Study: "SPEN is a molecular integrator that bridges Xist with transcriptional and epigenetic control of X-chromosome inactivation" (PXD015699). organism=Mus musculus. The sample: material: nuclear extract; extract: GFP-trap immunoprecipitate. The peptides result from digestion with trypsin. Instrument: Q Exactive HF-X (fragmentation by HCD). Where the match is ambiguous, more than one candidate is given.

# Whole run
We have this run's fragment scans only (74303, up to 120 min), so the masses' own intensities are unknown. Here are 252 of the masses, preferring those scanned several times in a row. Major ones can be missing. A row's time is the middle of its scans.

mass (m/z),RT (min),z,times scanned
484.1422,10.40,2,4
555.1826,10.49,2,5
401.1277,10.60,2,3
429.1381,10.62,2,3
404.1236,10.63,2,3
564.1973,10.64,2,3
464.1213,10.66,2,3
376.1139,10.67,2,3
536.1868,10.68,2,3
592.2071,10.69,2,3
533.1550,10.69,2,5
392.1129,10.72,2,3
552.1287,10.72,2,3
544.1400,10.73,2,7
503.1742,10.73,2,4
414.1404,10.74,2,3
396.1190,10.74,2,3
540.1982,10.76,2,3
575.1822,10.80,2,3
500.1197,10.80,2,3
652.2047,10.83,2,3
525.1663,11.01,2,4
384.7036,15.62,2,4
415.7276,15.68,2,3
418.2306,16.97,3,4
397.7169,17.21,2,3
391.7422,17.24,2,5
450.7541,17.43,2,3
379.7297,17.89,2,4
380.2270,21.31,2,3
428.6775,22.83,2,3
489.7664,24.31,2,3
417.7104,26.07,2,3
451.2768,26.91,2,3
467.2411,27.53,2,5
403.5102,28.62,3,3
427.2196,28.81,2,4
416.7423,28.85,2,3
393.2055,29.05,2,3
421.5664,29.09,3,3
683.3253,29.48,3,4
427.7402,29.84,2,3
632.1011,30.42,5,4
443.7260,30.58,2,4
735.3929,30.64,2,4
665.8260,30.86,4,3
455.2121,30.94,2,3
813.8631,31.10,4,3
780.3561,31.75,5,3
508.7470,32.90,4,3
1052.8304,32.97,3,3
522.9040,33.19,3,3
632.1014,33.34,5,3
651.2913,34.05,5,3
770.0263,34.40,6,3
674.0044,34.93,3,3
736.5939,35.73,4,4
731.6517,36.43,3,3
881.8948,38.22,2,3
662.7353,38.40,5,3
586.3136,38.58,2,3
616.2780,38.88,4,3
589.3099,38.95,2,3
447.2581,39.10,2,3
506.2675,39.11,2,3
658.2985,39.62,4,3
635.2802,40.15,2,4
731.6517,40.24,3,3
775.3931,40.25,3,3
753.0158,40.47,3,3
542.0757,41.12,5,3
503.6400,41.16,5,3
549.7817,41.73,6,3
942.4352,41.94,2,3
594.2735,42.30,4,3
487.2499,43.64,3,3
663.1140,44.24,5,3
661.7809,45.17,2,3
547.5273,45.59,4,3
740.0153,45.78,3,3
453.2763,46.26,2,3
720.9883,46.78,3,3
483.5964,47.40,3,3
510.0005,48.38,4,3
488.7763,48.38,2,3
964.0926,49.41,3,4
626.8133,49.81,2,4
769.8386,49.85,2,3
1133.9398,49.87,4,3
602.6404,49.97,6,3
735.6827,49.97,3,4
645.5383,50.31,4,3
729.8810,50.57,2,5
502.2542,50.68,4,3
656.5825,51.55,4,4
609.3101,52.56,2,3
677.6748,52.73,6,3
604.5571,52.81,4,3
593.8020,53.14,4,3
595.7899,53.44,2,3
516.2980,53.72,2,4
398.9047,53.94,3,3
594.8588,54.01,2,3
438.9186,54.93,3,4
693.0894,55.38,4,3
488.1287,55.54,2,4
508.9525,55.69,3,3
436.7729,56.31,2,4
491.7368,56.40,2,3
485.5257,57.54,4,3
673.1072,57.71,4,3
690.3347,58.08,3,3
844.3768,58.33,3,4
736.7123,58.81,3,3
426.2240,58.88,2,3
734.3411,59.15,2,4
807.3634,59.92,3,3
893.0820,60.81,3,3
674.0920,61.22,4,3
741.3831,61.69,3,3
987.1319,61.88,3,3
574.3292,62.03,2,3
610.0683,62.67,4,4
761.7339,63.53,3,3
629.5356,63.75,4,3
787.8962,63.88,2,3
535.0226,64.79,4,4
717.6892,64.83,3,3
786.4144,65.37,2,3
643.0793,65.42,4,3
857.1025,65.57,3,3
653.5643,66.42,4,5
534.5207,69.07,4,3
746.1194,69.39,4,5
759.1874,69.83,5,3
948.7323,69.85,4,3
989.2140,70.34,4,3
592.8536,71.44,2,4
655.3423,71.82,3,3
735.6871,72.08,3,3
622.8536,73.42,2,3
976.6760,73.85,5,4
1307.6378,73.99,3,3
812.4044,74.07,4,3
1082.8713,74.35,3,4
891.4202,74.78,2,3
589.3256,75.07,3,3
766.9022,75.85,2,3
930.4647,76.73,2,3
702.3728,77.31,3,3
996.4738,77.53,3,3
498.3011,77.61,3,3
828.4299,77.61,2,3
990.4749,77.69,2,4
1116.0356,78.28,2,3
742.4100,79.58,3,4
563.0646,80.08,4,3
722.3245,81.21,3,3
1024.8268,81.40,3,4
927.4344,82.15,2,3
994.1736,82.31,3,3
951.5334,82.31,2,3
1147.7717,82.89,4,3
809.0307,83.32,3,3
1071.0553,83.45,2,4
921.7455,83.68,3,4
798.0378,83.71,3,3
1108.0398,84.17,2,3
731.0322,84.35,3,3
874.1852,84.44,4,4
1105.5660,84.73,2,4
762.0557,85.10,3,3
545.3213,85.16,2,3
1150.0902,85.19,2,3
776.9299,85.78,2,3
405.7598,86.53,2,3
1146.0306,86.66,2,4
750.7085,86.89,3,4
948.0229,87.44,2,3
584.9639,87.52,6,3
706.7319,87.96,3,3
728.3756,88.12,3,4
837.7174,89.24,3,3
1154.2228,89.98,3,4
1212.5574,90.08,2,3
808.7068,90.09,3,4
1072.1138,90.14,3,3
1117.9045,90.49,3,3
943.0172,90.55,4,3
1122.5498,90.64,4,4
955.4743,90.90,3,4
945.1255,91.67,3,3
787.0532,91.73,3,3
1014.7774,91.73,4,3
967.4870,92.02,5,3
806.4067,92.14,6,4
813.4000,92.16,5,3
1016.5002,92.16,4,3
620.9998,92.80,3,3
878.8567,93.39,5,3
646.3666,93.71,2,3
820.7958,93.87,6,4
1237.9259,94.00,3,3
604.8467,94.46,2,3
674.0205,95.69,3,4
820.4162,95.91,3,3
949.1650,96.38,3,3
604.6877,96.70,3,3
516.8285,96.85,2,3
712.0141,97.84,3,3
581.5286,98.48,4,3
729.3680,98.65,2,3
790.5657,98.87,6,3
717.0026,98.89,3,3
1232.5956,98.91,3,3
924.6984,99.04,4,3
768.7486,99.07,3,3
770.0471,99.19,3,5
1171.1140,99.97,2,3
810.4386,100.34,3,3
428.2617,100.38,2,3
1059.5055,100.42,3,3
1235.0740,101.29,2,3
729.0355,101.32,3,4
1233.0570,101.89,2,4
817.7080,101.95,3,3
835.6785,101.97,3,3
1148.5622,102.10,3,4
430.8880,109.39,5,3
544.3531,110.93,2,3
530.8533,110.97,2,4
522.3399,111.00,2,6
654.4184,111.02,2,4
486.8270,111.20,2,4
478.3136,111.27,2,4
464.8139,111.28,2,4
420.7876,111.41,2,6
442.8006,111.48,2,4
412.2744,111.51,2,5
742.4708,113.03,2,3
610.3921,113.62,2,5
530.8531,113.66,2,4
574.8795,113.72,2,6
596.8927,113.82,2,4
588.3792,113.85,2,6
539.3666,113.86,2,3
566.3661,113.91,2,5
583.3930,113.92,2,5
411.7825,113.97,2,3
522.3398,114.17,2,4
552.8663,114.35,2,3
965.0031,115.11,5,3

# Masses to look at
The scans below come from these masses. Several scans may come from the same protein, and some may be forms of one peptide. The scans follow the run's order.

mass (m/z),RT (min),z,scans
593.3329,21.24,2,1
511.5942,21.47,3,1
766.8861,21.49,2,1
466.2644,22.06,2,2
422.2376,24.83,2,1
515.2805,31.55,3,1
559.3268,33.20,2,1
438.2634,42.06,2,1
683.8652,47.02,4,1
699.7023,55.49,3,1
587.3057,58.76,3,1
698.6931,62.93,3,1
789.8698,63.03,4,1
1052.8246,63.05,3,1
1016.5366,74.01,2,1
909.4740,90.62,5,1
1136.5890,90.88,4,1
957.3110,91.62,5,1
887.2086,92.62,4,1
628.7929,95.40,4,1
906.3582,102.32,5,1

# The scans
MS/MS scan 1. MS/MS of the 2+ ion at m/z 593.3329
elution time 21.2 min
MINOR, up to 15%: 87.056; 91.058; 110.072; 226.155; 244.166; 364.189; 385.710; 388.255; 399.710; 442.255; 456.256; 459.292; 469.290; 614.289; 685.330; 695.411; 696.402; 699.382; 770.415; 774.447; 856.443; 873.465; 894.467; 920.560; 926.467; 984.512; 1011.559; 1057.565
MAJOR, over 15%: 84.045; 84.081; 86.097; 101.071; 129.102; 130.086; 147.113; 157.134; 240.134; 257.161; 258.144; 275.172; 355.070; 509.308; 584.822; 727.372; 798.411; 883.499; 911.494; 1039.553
Assignments: immonium E-H2O = 84.045, immonium K-NH3 = 84.081, immonium L/I = 86.097, immonium Q = 101.071, y1-H2O+ = 129.102, y1-NH3+ = 130.086, y1+ = 147.113, a2+ = 157.134, y2-H2O+ = 257.161, y2-NH3+ = 258.144, y2+ = 275.172, b6++ = 364.189, y3+ = 388.255, b7++ = 399.710, b8++ = 456.256, y4+ = 459.292, b4+ = 469.290, parent-NH3++ = 584.822, a6+ = 699.382, b6+ = 727.372, a7+ = 770.415, b7+ = 798.411, y7-NH3+ = 856.443, a8+ = 883.499, b8-NH3+ = 894.467, b8+ = 911.494, y8-NH3+ = 984.512, a9+ = 1011.559, b9+ = 1039.553
Assignment: LAQREEALQK
Certainty: confident
Also possible: n/a
Source protein: Ribonuclease 3 (Drosha, Q5HZJ0)

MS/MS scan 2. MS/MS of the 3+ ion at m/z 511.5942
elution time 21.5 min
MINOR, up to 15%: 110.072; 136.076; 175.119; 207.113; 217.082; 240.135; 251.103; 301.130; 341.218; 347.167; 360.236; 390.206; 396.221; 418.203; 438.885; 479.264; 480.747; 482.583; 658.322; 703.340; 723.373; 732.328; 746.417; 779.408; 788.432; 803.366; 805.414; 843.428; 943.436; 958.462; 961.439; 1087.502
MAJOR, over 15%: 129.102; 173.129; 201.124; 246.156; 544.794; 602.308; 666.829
Assignments: a2+ = 173.129, y1+ = 175.119, b2+ = 201.124, y2+ = 246.156, y9++ = 480.747, y13+++ = 482.583, y10++ = 544.794, y11++ = 602.308, y12-NH3++ = 658.322, y12++ = 666.829, y7+ = 703.340, y13++ = 723.373
Assignment: SIEDKTRGEAAEAR
Certainty: confident
Also possible: n/a
Source protein: A-kinase anchor protein 8 (Akap8, Q9DBR0)

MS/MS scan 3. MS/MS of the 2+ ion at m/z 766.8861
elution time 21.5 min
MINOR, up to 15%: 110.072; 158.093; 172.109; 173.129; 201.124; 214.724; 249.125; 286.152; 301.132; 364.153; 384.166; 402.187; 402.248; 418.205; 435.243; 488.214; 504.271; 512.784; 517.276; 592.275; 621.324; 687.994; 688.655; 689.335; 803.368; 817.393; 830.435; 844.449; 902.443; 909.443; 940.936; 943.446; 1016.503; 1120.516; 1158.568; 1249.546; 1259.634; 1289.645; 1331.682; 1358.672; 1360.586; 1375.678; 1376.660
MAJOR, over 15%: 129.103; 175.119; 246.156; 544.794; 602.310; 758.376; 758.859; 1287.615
The same neutral mass as scan 2, in a different charge state and at about the same time. The peaks in common include scan 2's b2+, y1+, y2+, y10++ and y11++.
Assignments: y1-NH3+ = 158.093, a2+ = 173.129, y1+ = 175.119, b2+ = 201.124, y2+ = 246.156, y5+ = 517.276, y10++ = 544.794, y11++ = 602.310, parent-NH3++ = 758.376, b7+ = 830.435, y9-NH3+ = 943.446, b9+ = 1016.503, b11+ = 1158.568, b12+ = 1287.615, b13+ = 1358.672
Assignment: SIEDKTRGEAAEAR
Certainty: confident
Also possible: n/a
Source protein: A-kinase anchor protein 8 (Akap8, Q9DBR0)

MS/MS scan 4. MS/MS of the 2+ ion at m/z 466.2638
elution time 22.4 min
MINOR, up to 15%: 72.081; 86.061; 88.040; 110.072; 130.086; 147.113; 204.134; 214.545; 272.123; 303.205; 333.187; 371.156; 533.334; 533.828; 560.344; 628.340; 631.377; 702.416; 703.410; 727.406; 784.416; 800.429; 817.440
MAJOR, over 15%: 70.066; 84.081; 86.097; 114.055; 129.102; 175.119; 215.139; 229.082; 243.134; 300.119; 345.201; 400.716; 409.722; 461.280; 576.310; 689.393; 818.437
Assignments: immonium K-NH3 = 84.081, immonium L/I = 86.097, immonium D = 88.040, y1+ = 175.119, a2+ = 215.139, b2+ = 243.134, y3+ = 333.187, y6++ = 345.201, y7-H2O++ = 400.716, y7++ = 409.722, y4+ = 461.280, y5+ = 576.310, y6+ = 689.393, y7-H2O+ = 800.429, y7+ = 818.437
Assignment: IELDKSAR
Certainty: confident
Also possible: n/a
Source protein: Histone deacetylase complex subunit SAP30 (Sap30, O88574)

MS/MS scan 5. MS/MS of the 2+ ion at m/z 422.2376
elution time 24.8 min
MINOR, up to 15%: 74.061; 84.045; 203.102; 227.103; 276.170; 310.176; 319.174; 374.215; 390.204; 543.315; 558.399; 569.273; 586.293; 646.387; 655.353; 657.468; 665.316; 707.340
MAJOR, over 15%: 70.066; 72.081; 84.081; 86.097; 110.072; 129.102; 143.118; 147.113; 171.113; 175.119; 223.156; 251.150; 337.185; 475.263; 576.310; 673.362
Assignments: immonium P = 70.066, immonium T = 74.061, immonium Q-NH3 = 84.045, immonium L/I = 86.097, a2+ = 143.118, b2+ = 171.113, y1+ = 175.119, int TT = 203.102, y6++ = 337.185, y3+ = 374.215, y4+ = 475.263, y5+ = 576.310, y6-H2O+ = 655.353, y6+ = 673.362
Assignment: GLPTTAQR
Certainty: confident
Also possible: n/a
Source protein: Polyadenylate-binding protein (Pabpc4, Q6PHQ9)

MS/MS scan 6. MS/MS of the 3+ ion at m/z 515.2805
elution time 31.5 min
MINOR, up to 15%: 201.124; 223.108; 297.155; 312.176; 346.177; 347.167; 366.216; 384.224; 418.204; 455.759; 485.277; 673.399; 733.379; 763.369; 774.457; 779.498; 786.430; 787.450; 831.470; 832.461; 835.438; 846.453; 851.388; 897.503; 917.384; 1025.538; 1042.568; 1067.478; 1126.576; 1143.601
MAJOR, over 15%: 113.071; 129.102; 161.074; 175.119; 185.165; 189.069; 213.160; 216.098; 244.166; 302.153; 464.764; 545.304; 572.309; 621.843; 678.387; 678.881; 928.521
Assignments: a2+ = 161.074, y1+ = 175.119, int IV-CO = 185.165, b2+ = 189.069, int VT = 201.124, int IV = 213.160, int TN = 216.098, b3+ = 302.153, int PGTK = 384.224, y9-H2O++ = 455.759, y9++ = 464.764, y5+ = 545.304, y11++ = 572.309, y12++ = 621.843, y6+ = 673.399, y13++ = 678.387, y8+ = 831.470, y9+ = 928.521, y10-NH3+ = 1025.538, y10+ = 1042.568, y11-NH3+ = 1126.576
Assignment: GMIVTNPGTKPSSVR
Certainty: confident
Also possible: n/a
Source protein: Ribonuclease 3 (Drosha, Q5HZJ0)

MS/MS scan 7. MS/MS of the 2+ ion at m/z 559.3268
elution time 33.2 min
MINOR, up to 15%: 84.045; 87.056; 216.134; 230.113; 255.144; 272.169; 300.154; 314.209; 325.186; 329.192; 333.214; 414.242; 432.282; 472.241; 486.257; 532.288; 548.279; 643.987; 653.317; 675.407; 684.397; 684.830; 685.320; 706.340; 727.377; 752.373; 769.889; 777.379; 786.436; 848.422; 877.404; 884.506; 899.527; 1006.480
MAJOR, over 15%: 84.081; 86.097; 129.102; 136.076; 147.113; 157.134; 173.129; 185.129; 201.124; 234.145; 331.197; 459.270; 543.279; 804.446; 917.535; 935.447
Assignments: immonium E-H2O = 84.045, immonium K-NH3 = 84.081, immonium L/I = 86.097, y1-H2O+ = 129.102, y1+ = 147.113, a2+ = 173.129, b2+ = 201.124, y2-H2O+ = 216.134, y2+ = 234.145, b3+ = 314.209, y3+ = 333.214, y4+ = 432.282, y8++ = 459.270, int EDKV = 472.241, int LEDK = 486.257, y6+ = 675.407, y7-H2O+ = 786.436, y7+ = 804.446, b8+ = 884.506, y8-H2O+ = 899.527, y8+ = 917.535
Assignment: SLLEDKVVSK
Certainty: confident
Also possible: n/a
Source protein: Biorientation of chromosomes in cell division protein 1-like 1 (Bod1l, E9Q6J5)
Likely co-fragmented peptide: LASAAYPDPSK (2+, m/z 560.29): b2+ = 185.129, y3+ = 331.197, y5+ = 543.279, y6+ = 706.340, y7+ = 777.379, y8+ = 848.422, y9+ = 935.447, y10+ = 1006.480

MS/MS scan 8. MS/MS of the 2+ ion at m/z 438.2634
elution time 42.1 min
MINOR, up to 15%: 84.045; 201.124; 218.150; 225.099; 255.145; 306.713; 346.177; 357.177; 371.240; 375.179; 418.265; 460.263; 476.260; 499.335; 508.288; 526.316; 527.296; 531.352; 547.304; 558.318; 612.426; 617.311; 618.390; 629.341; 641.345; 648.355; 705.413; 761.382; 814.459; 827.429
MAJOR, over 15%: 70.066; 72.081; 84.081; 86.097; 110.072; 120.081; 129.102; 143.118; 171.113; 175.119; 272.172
Assignments: immonium K-NH3 = 84.081, immonium L/I = 86.097, y1-H2O+ = 129.102, a2+ = 143.118, b2+ = 171.113, y2-NH3+ = 201.124, y2+ = 218.150, y4+ = 418.265, y5+ = 531.352, y6+ = 618.390, y7+ = 705.413
Assignment: GLSSLSLAK
Certainty: confident
Also possible: n/a
Source protein: Rho guanine nucleotide exchange factor 2 (Arhgef2, Q60875)

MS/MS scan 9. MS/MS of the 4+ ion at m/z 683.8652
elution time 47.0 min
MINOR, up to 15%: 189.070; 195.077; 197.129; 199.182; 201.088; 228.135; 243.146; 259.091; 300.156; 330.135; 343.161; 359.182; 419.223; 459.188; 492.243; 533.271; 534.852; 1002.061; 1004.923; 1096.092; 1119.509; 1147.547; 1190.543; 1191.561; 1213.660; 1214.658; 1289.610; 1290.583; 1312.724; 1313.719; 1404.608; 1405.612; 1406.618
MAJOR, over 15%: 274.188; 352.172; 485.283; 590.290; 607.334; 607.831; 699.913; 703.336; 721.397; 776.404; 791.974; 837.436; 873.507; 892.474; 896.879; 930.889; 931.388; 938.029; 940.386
Assignments: b3+ = 300.156, y9++ = 534.852, y12++ = 699.913, y14++ = 791.974, y15++ = 873.507, y16++ = 938.029, y17++ = 1002.061, y19++ = 1096.092
Assignment: VAEELGMQEYAITNDKTKRPVALR
Certainty: fairly confident
Also possible: n/a
Source protein: Ribonuclease 3 (Drosha, Q5HZJ0)

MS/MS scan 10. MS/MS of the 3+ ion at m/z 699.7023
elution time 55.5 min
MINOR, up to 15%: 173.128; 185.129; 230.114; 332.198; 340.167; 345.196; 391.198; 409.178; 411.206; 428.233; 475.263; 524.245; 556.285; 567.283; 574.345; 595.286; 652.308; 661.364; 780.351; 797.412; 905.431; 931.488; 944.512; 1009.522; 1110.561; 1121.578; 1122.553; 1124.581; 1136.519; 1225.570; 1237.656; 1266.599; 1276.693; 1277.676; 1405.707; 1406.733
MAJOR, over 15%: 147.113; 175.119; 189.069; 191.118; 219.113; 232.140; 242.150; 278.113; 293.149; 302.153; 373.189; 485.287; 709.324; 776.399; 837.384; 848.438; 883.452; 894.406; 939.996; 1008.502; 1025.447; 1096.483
Assignments: y1+ = 147.113, a2+ = 191.118, b2+ = 219.113, b3+ = 332.198, y15++ = 797.412, y17++ = 883.452, y18-NH3++ = 931.488, y18++ = 939.996, y12+ = 1276.693
Assignment: AFIATSTEGTDKGIMLNTVK
Certainty: fairly confident
Also possible: n/a
Source protein: Biorientation of chromosomes in cell division protein 1-like 1 (Bod1l, E9Q6J5)

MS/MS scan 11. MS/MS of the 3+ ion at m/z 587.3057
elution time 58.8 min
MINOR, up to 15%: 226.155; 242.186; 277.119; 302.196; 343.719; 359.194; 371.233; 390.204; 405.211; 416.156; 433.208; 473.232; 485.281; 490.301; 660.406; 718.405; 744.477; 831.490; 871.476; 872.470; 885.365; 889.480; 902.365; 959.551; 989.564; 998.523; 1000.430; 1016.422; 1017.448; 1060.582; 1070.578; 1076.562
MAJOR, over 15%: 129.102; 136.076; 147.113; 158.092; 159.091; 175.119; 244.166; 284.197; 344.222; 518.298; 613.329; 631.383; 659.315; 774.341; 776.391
Assignments: y1-H2O+ = 129.102, y1+ = 147.113, immonium W = 159.091, y2-H2O+ = 226.155, b2+ = 242.186, y2+ = 244.166, int EF = 277.119, y3+ = 359.194, b3+ = 371.233, int EFI = 390.204, int DWN = 416.156, y4+ = 473.232, a4+ = 490.301, b4+ = 518.298, b5+ = 631.383, y5+ = 659.315, y6+ = 774.341
Assignment: LKEFILNQDWNDPK
Certainty: confident
Also possible: n/a
Source protein: Ribonuclease 3 (Drosha, Q5HZJ0)
Likely co-fragmented peptide: NVQLSLLTER (2+, m/z 586.83): y1+ = 175.119, y3+ = 405.211, y6+ = 718.405, y7+ = 831.490, y8+ = 959.551

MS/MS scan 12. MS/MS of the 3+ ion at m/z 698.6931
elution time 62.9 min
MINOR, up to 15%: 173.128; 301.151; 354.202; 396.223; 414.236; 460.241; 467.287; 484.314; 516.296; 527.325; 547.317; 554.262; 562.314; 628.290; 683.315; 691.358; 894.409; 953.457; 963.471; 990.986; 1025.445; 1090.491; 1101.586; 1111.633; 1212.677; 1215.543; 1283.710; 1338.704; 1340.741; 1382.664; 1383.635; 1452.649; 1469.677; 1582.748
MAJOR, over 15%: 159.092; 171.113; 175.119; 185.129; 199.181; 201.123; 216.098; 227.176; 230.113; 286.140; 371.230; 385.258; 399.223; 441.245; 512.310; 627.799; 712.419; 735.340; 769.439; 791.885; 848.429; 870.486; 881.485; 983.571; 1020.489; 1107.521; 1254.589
Assignments: b2+ = 171.113, int IS-CO = 173.128, int LL-CO = 199.181, int IS = 201.123, int SQ = 216.098, int LL = 227.176, b3+ = 286.140, a4+ = 371.230, b4+ = 399.223, a5+ = 484.314, b5+ = 512.310, y10++ = 554.262, y4+ = 562.314, y11++ = 627.799, y12-NH3++ = 683.315, y5+ = 691.358, b7+ = 712.419, y13++ = 735.340, y14++ = 791.885, y15++ = 848.429, y8+ = 963.471, y18++ = 990.986, y9+ = 1020.489, y10-NH3+ = 1090.491, y10+ = 1107.521, y11+ = 1254.589, y12+ = 1382.664, y13-NH3+ = 1452.649, y13+ = 1469.677, y14+ = 1582.748
Assignment: LGDLLISQFSGSNAEQMRK
Certainty: confident
Also possible: n/a
Source protein: Rho guanine nucleotide exchange factor 2 (Arhgef2, Q60875)
Likely co-fragmented peptide: LATQLTGPVMPIR (2+, m/z 698.90): y1+ = 175.119, b2+ = 185.129, y3+ = 385.258, b4+ = 414.236, y4+ = 516.296, y7+ = 769.439, y8+ = 870.486, y9+ = 983.571, y10+ = 1111.633, y11+ = 1212.677, y12+ = 1283.710

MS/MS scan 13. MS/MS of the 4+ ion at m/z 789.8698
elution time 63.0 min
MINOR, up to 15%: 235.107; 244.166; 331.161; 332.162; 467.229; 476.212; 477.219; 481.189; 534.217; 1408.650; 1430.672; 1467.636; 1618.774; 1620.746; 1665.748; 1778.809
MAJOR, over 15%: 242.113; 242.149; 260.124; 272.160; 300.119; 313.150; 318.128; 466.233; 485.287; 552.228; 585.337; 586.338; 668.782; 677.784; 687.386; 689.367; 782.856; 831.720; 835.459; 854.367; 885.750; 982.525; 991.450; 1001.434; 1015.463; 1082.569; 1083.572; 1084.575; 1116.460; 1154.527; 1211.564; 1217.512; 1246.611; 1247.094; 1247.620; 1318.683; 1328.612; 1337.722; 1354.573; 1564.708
Assignments: int AST-H2O = 242.113, a3+ = 244.166, int AST = 260.124, b3+ = 272.160, int STE-H2O = 300.119, int STE = 318.128, int STEY = 481.189, y12-H2O++ = 668.782, y12++ = 677.784, y14++ = 782.856, y8+ = 854.367, y23+++ = 885.750, y26+++ = 991.450, y9+ = 1001.434, y18++ = 1015.463, y10+ = 1116.460, y20++ = 1154.527, y11+ = 1217.512, y12+ = 1354.573, y13+ = 1467.636, y14+ = 1564.708, y15+ = 1665.748, y16+ = 1778.809
Assignment: LASTEYAIYDHNITPLHTDFSGSSTERM
Certainty: confident
Also possible: n/a
Source protein: Integrator complex subunit 14 (Ints14, Q8R3P6)

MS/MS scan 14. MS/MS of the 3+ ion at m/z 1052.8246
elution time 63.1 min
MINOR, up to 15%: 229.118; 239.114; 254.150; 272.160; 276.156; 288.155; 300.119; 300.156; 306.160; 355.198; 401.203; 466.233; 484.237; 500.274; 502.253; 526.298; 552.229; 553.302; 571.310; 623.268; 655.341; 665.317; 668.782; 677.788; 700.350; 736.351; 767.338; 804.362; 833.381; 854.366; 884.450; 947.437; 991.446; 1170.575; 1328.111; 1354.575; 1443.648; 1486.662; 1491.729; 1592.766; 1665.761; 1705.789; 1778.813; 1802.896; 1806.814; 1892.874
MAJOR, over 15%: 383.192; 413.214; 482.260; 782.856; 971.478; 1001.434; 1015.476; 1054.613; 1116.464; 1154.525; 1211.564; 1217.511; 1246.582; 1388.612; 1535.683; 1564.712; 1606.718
Same neutral mass as scan 13, at another charge and at about the same time. The peaks in common include that scan's y12++, y14+, y14++, y15+, y16+, y18++, y20++ and y26+++.
Assignments: int HT = 239.114, b3-H2O+ = 254.150, b3+ = 272.160, y2+ = 306.160, b4-H2O+ = 355.198, b5-H2O+ = 484.237, b5+ = 502.253, b6+ = 665.317, y12-H2O++ = 668.782, y12++ = 677.788, b7+ = 736.351, y7+ = 767.338, y14++ = 782.856, y15++ = 833.381, y8+ = 854.366, y26+++ = 991.446, y9+ = 1001.434, y18++ = 1015.476, y10+ = 1116.464, y20++ = 1154.525, y11+ = 1217.511, y22++ = 1246.582, y23++ = 1328.111, y12+ = 1354.575, y26++ = 1486.662, b13+ = 1491.729, y14+ = 1564.712, b14+ = 1592.766, y15+ = 1665.761, y16+ = 1778.813, b16+ = 1802.896, y17+ = 1892.874
Assignment: LASTEYAIYDHNITPLHTDFSGSSTERM
Certainty: confident
Also possible: n/a
Source protein: Integrator complex subunit 14 (Ints14, Q8R3P6)

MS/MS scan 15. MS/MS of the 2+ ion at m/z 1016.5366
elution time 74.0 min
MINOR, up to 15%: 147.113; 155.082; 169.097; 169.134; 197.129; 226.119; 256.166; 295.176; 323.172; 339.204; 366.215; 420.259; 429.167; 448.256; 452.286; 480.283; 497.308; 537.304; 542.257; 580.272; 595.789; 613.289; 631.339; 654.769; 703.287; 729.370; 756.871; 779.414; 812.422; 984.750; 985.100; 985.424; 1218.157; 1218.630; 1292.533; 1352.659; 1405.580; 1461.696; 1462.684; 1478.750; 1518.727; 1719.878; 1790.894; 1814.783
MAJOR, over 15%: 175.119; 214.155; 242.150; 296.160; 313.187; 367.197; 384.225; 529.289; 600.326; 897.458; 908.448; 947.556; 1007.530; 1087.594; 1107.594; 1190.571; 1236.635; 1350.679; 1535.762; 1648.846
Assignments: int PA = 169.097, y1+ = 175.119, a2+ = 214.155, b2+ = 242.150, int LAA = 256.166, b3-H2O+ = 295.176, b3-NH3+ = 296.160, b3+ = 313.187, b4-H2O+ = 366.215, b4-NH3+ = 367.197, b4+ = 384.225, b5-NH3+ = 480.283, b5+ = 497.308, y4+ = 529.289, b6-NH3+ = 537.304, y5+ = 600.326, y6+ = 729.370, y8+ = 897.458, b9-NH3+ = 908.448, parent-H2O++ = 1007.530, y10+ = 1107.594, y11-H2O+ = 1218.630, y11+ = 1236.635, y12+ = 1350.679, y13+ = 1478.750, y14-NH3+ = 1518.727, y14+ = 1535.762, y15+ = 1648.846, y16+ = 1719.878
Assignment: QLAALGQNEPLPAEAPWAR
Certainty: confident
Also possible: n/a
Source protein: Rho guanine nucleotide exchange factor 2 (Arhgef2, Q60875)

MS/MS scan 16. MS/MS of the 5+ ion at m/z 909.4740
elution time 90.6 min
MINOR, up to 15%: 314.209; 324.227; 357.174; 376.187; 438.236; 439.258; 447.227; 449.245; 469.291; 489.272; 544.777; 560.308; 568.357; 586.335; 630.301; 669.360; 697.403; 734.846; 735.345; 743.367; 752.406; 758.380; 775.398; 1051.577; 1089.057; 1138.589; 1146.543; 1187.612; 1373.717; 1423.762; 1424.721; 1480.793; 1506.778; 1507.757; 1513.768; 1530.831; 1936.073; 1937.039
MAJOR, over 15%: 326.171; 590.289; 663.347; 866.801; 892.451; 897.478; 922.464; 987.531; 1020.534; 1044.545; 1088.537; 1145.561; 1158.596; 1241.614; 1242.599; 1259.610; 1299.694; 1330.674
Assignments: int VIT = 314.209, int PII = 324.227, int PEV = 326.171, b3+ = 357.174, y3+ = 438.236, int PEVI = 439.258, b10++ = 630.301, y5+ = 663.347, y13++ = 734.846, y13++ isotope = 735.345, y23+++ = 866.801, y19++ = 1088.537, b9+ = 1145.561, b10-H2O+ = 1241.614, b10-NH3+ = 1242.599, b10+ = 1259.610, y23++ = 1299.694, y25++ = 1423.762, b25-H2O++ = 1480.793
Assignment: IDQLDREQFNPEVITFPIIVHFGIRPAQLSYAGDPQYQK
Certainty: tentative
Also possible: n/a
Source protein: Ribonuclease 3 (Drosha, Q5HZJ0), if the peptide is right

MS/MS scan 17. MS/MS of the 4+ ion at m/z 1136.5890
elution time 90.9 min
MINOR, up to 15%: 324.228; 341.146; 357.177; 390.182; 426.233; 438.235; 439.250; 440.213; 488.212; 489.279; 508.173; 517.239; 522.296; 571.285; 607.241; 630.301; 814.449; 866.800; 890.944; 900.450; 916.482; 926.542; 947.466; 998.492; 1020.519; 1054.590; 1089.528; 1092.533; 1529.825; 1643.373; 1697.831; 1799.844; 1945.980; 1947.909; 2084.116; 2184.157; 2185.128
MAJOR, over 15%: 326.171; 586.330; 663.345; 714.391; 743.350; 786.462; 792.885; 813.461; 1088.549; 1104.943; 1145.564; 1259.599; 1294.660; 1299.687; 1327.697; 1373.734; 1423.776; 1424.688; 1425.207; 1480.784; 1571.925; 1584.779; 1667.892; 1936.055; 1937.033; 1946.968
Assignments: int PII = 324.228, int PEV = 326.171, int NPE = 341.146, b3+ = 357.177, y3+ = 438.235, int NPEV = 440.213, int FNPE = 488.212, int PQYQ = 517.239, b10++ = 630.301, y5+ = 663.345, b12++ = 743.350, b13++ = 792.885, y23+++ = 866.800, b15-H2O++ = 890.944, b8+ = 998.492, y19++ = 1088.549, b9+ = 1145.564, b10+ = 1259.599, y23++ = 1299.687, b25-H2O++ = 1480.784, y27++ = 1529.825, b13+ = 1584.779, b14+ = 1697.831, b16+ = 1945.980, b16+ isotope = 1946.968
Assignment: IDQLDREQFNPEVITFPIIVHFGIRPAQLSYAGDPQYQK
Certainty: fairly confident
Also possible: n/a
Source protein: Ribonuclease 3 (Drosha, Q5HZJ0)

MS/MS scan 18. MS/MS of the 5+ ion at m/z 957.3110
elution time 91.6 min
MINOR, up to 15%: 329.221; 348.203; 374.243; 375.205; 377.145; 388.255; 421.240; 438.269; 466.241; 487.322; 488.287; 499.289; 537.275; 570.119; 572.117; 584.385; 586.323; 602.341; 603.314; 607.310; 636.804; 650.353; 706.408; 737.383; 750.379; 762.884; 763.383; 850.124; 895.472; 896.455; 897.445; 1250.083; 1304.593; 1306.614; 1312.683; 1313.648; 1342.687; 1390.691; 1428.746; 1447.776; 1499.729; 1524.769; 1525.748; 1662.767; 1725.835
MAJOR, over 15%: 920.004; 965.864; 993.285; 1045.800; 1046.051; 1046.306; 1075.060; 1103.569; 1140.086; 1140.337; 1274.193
Assignments: b3+ = 374.243, y3+ = 388.255, y4+ = 487.322, b4+ = 488.287, y9-NH3++ = 499.289, y5+ = 584.385, b5+ = 603.314, b10++ = 607.310, y12++ = 706.408, y23+++ = 895.472, y16++ = 920.004, y22++ = 1274.193, b11+ = 1312.683, y25++ = 1447.776
Assignment: LLFNDPDLREVWLNYPLHPLQLQEPNTDRQLIETSPVLQK
Certainty: fairly confident
Also possible: n/a
Source protein: Ribonuclease 3 (Drosha, Q5HZJ0)

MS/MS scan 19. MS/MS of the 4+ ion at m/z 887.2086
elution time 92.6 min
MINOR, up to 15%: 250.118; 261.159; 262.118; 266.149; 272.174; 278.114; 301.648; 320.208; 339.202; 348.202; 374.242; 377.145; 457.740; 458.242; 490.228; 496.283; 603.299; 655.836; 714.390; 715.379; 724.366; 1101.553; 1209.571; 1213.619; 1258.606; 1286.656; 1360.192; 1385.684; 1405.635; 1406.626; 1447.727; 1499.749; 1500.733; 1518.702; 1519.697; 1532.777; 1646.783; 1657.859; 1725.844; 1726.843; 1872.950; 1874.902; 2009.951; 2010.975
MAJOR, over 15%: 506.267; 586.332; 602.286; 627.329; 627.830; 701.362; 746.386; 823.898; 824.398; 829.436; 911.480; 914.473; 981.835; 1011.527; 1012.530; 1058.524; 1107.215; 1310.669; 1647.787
Against scan 18, the neutral mass is about 1236.71 Da lighter. Shared peaks include that scan's b3+. Moved by the same mass, divided by the ion's charge: that scan's y16++ to 301.648 (y5++ here), y22++ to 655.836 (y11++ here), y25++ to 829.436 (y14++ here).
Assignments: y5++ = 301.648, int PLQ = 339.202, int PLH = 348.202, b3+ = 374.242, int FND = 377.145, int LFND = 490.228, y5+ = 602.286, y11++ = 655.836, y12++ = 724.366, y14++ = 829.436, y24+++ = 981.835, y27+++ = 1107.215, b10+ = 1213.619, y11+ = 1310.669, y12+ = 1447.727, y14+ = 1657.859
Assignment: LLFNDPDLREVWLNYPLHPLQLQEPNTDR
Certainty: fairly confident
Also possible: n/a
Source protein: Ribonuclease 3 (Drosha, Q5HZJ0)
Likely co-fragmented peptide: KLGIDDLVHFDFMDPPAPETLMR (3+, m/z 886.44): y6+ = 746.386, y8+ = 914.473, y9+ = 1011.527, y13+ = 1519.697, b14+ = 1646.783

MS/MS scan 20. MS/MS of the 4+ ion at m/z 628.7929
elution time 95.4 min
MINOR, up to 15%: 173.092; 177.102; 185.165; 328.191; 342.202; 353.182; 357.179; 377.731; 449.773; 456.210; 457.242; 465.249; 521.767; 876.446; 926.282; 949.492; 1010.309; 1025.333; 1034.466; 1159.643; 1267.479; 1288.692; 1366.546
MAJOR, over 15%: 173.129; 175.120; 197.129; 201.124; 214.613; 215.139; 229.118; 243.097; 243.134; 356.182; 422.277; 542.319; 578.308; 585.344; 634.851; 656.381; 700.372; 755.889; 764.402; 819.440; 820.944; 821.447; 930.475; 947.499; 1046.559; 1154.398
Assignments: y1+ = 175.120, b2-H2O+ = 197.129, b2+ = 215.139, b9-NH3+ = 930.475, b9+ = 947.499, b10+ = 1046.559
Assignment: ITAGQAYIEVEYDYEYDAKDR
Certainty: doubtful
Also possible: n/a
Source protein: Rho GTPase-activating protein 12 (Arhgap12, Q8C0D4), if the peptide is right

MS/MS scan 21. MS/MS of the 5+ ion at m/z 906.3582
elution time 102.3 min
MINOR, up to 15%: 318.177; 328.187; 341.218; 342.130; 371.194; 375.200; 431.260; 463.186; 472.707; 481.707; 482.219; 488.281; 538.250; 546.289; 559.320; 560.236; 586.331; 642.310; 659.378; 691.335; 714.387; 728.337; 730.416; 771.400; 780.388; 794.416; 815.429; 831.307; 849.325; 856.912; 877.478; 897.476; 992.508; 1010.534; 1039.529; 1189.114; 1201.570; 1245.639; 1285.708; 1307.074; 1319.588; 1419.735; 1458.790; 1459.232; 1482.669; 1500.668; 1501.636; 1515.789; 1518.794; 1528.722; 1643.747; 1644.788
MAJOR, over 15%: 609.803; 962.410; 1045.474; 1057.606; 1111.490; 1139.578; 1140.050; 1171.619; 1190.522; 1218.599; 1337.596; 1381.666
Assignments: none
Assignment: unidentified

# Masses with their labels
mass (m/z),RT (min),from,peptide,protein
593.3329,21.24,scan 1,LAQREEALQK,Drosha
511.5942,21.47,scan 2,SIEDKTRGEAAEAR,Akap8
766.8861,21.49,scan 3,SIEDKTRGEAAEAR,Akap8
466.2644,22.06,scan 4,IELDKSAR,Sap30
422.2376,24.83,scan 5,GLPTTAQR,Pabpc4
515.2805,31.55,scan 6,GMIVTNPGTKPSSVR,Drosha
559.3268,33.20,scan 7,SLLEDKVVSK,Bod1l
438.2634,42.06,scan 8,GLSSLSLAK,Arhgef2
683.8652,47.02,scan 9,VAEELGMQEYAITNDKTKRPVALR,Drosha
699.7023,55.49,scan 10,AFIATSTEGTDKGIMLNTVK,Bod1l
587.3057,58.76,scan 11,LKEFILNQDWNDPK,Drosha
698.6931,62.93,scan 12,LGDLLISQFSGSNAEQMRK,Arhgef2
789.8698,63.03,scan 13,LASTEYAIYDHNITPLHTDFSGSSTERM,Ints14
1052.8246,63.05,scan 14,LASTEYAIYDHNITPLHTDFSGSSTERM,Ints14
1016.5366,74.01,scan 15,QLAALGQNEPLPAEAPWAR,Arhgef2
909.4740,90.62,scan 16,IDQLDREQFNPEVITFPIIVHFGIRPAQLSYAGDPQYQK (uncertain),"Drosha, if the peptide is right"
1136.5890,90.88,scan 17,IDQLDREQFNPEVITFPIIVHFGIRPAQLSYAGDPQYQK,Drosha
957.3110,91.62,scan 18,LLFNDPDLREVWLNYPLHPLQLQEPNTDRQLIETSPVLQK,Drosha
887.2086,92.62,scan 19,LLFNDPDLREVWLNYPLHPLQLQEPNTDR,Drosha
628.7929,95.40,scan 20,ITAGQAYIEVEYDYEYDAKDR (only a guess),"Arhgap12, if the peptide is right"
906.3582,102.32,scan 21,unlabelled,-

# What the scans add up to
- Scans 1, 6, 9, 11, 17, 18 and 19: 7 peptides of Ribonuclease 3 (Drosha, Q5HZJ0). These scans cover residues 738-791, 817-826, 1066-1105, 1189-1212 and 1248-1261 of its 1373 residues. Scan 16 may belong here too.
- Scans 7 and 10: 2 peptides of Biorientation of chromosomes in cell division protein 1-like 1 (Bod1l, E9Q6J5). These scans cover residues 896-905 and 1494-1513 of its 3032 residues.
- Scans 8, 12 and 15: 3 peptides of Rho guanine nucleotide exchange factor 2 (Arhgef2, Q60875). These scans cover residues 140-148, 319-337 and 858-876 of its 985 residues.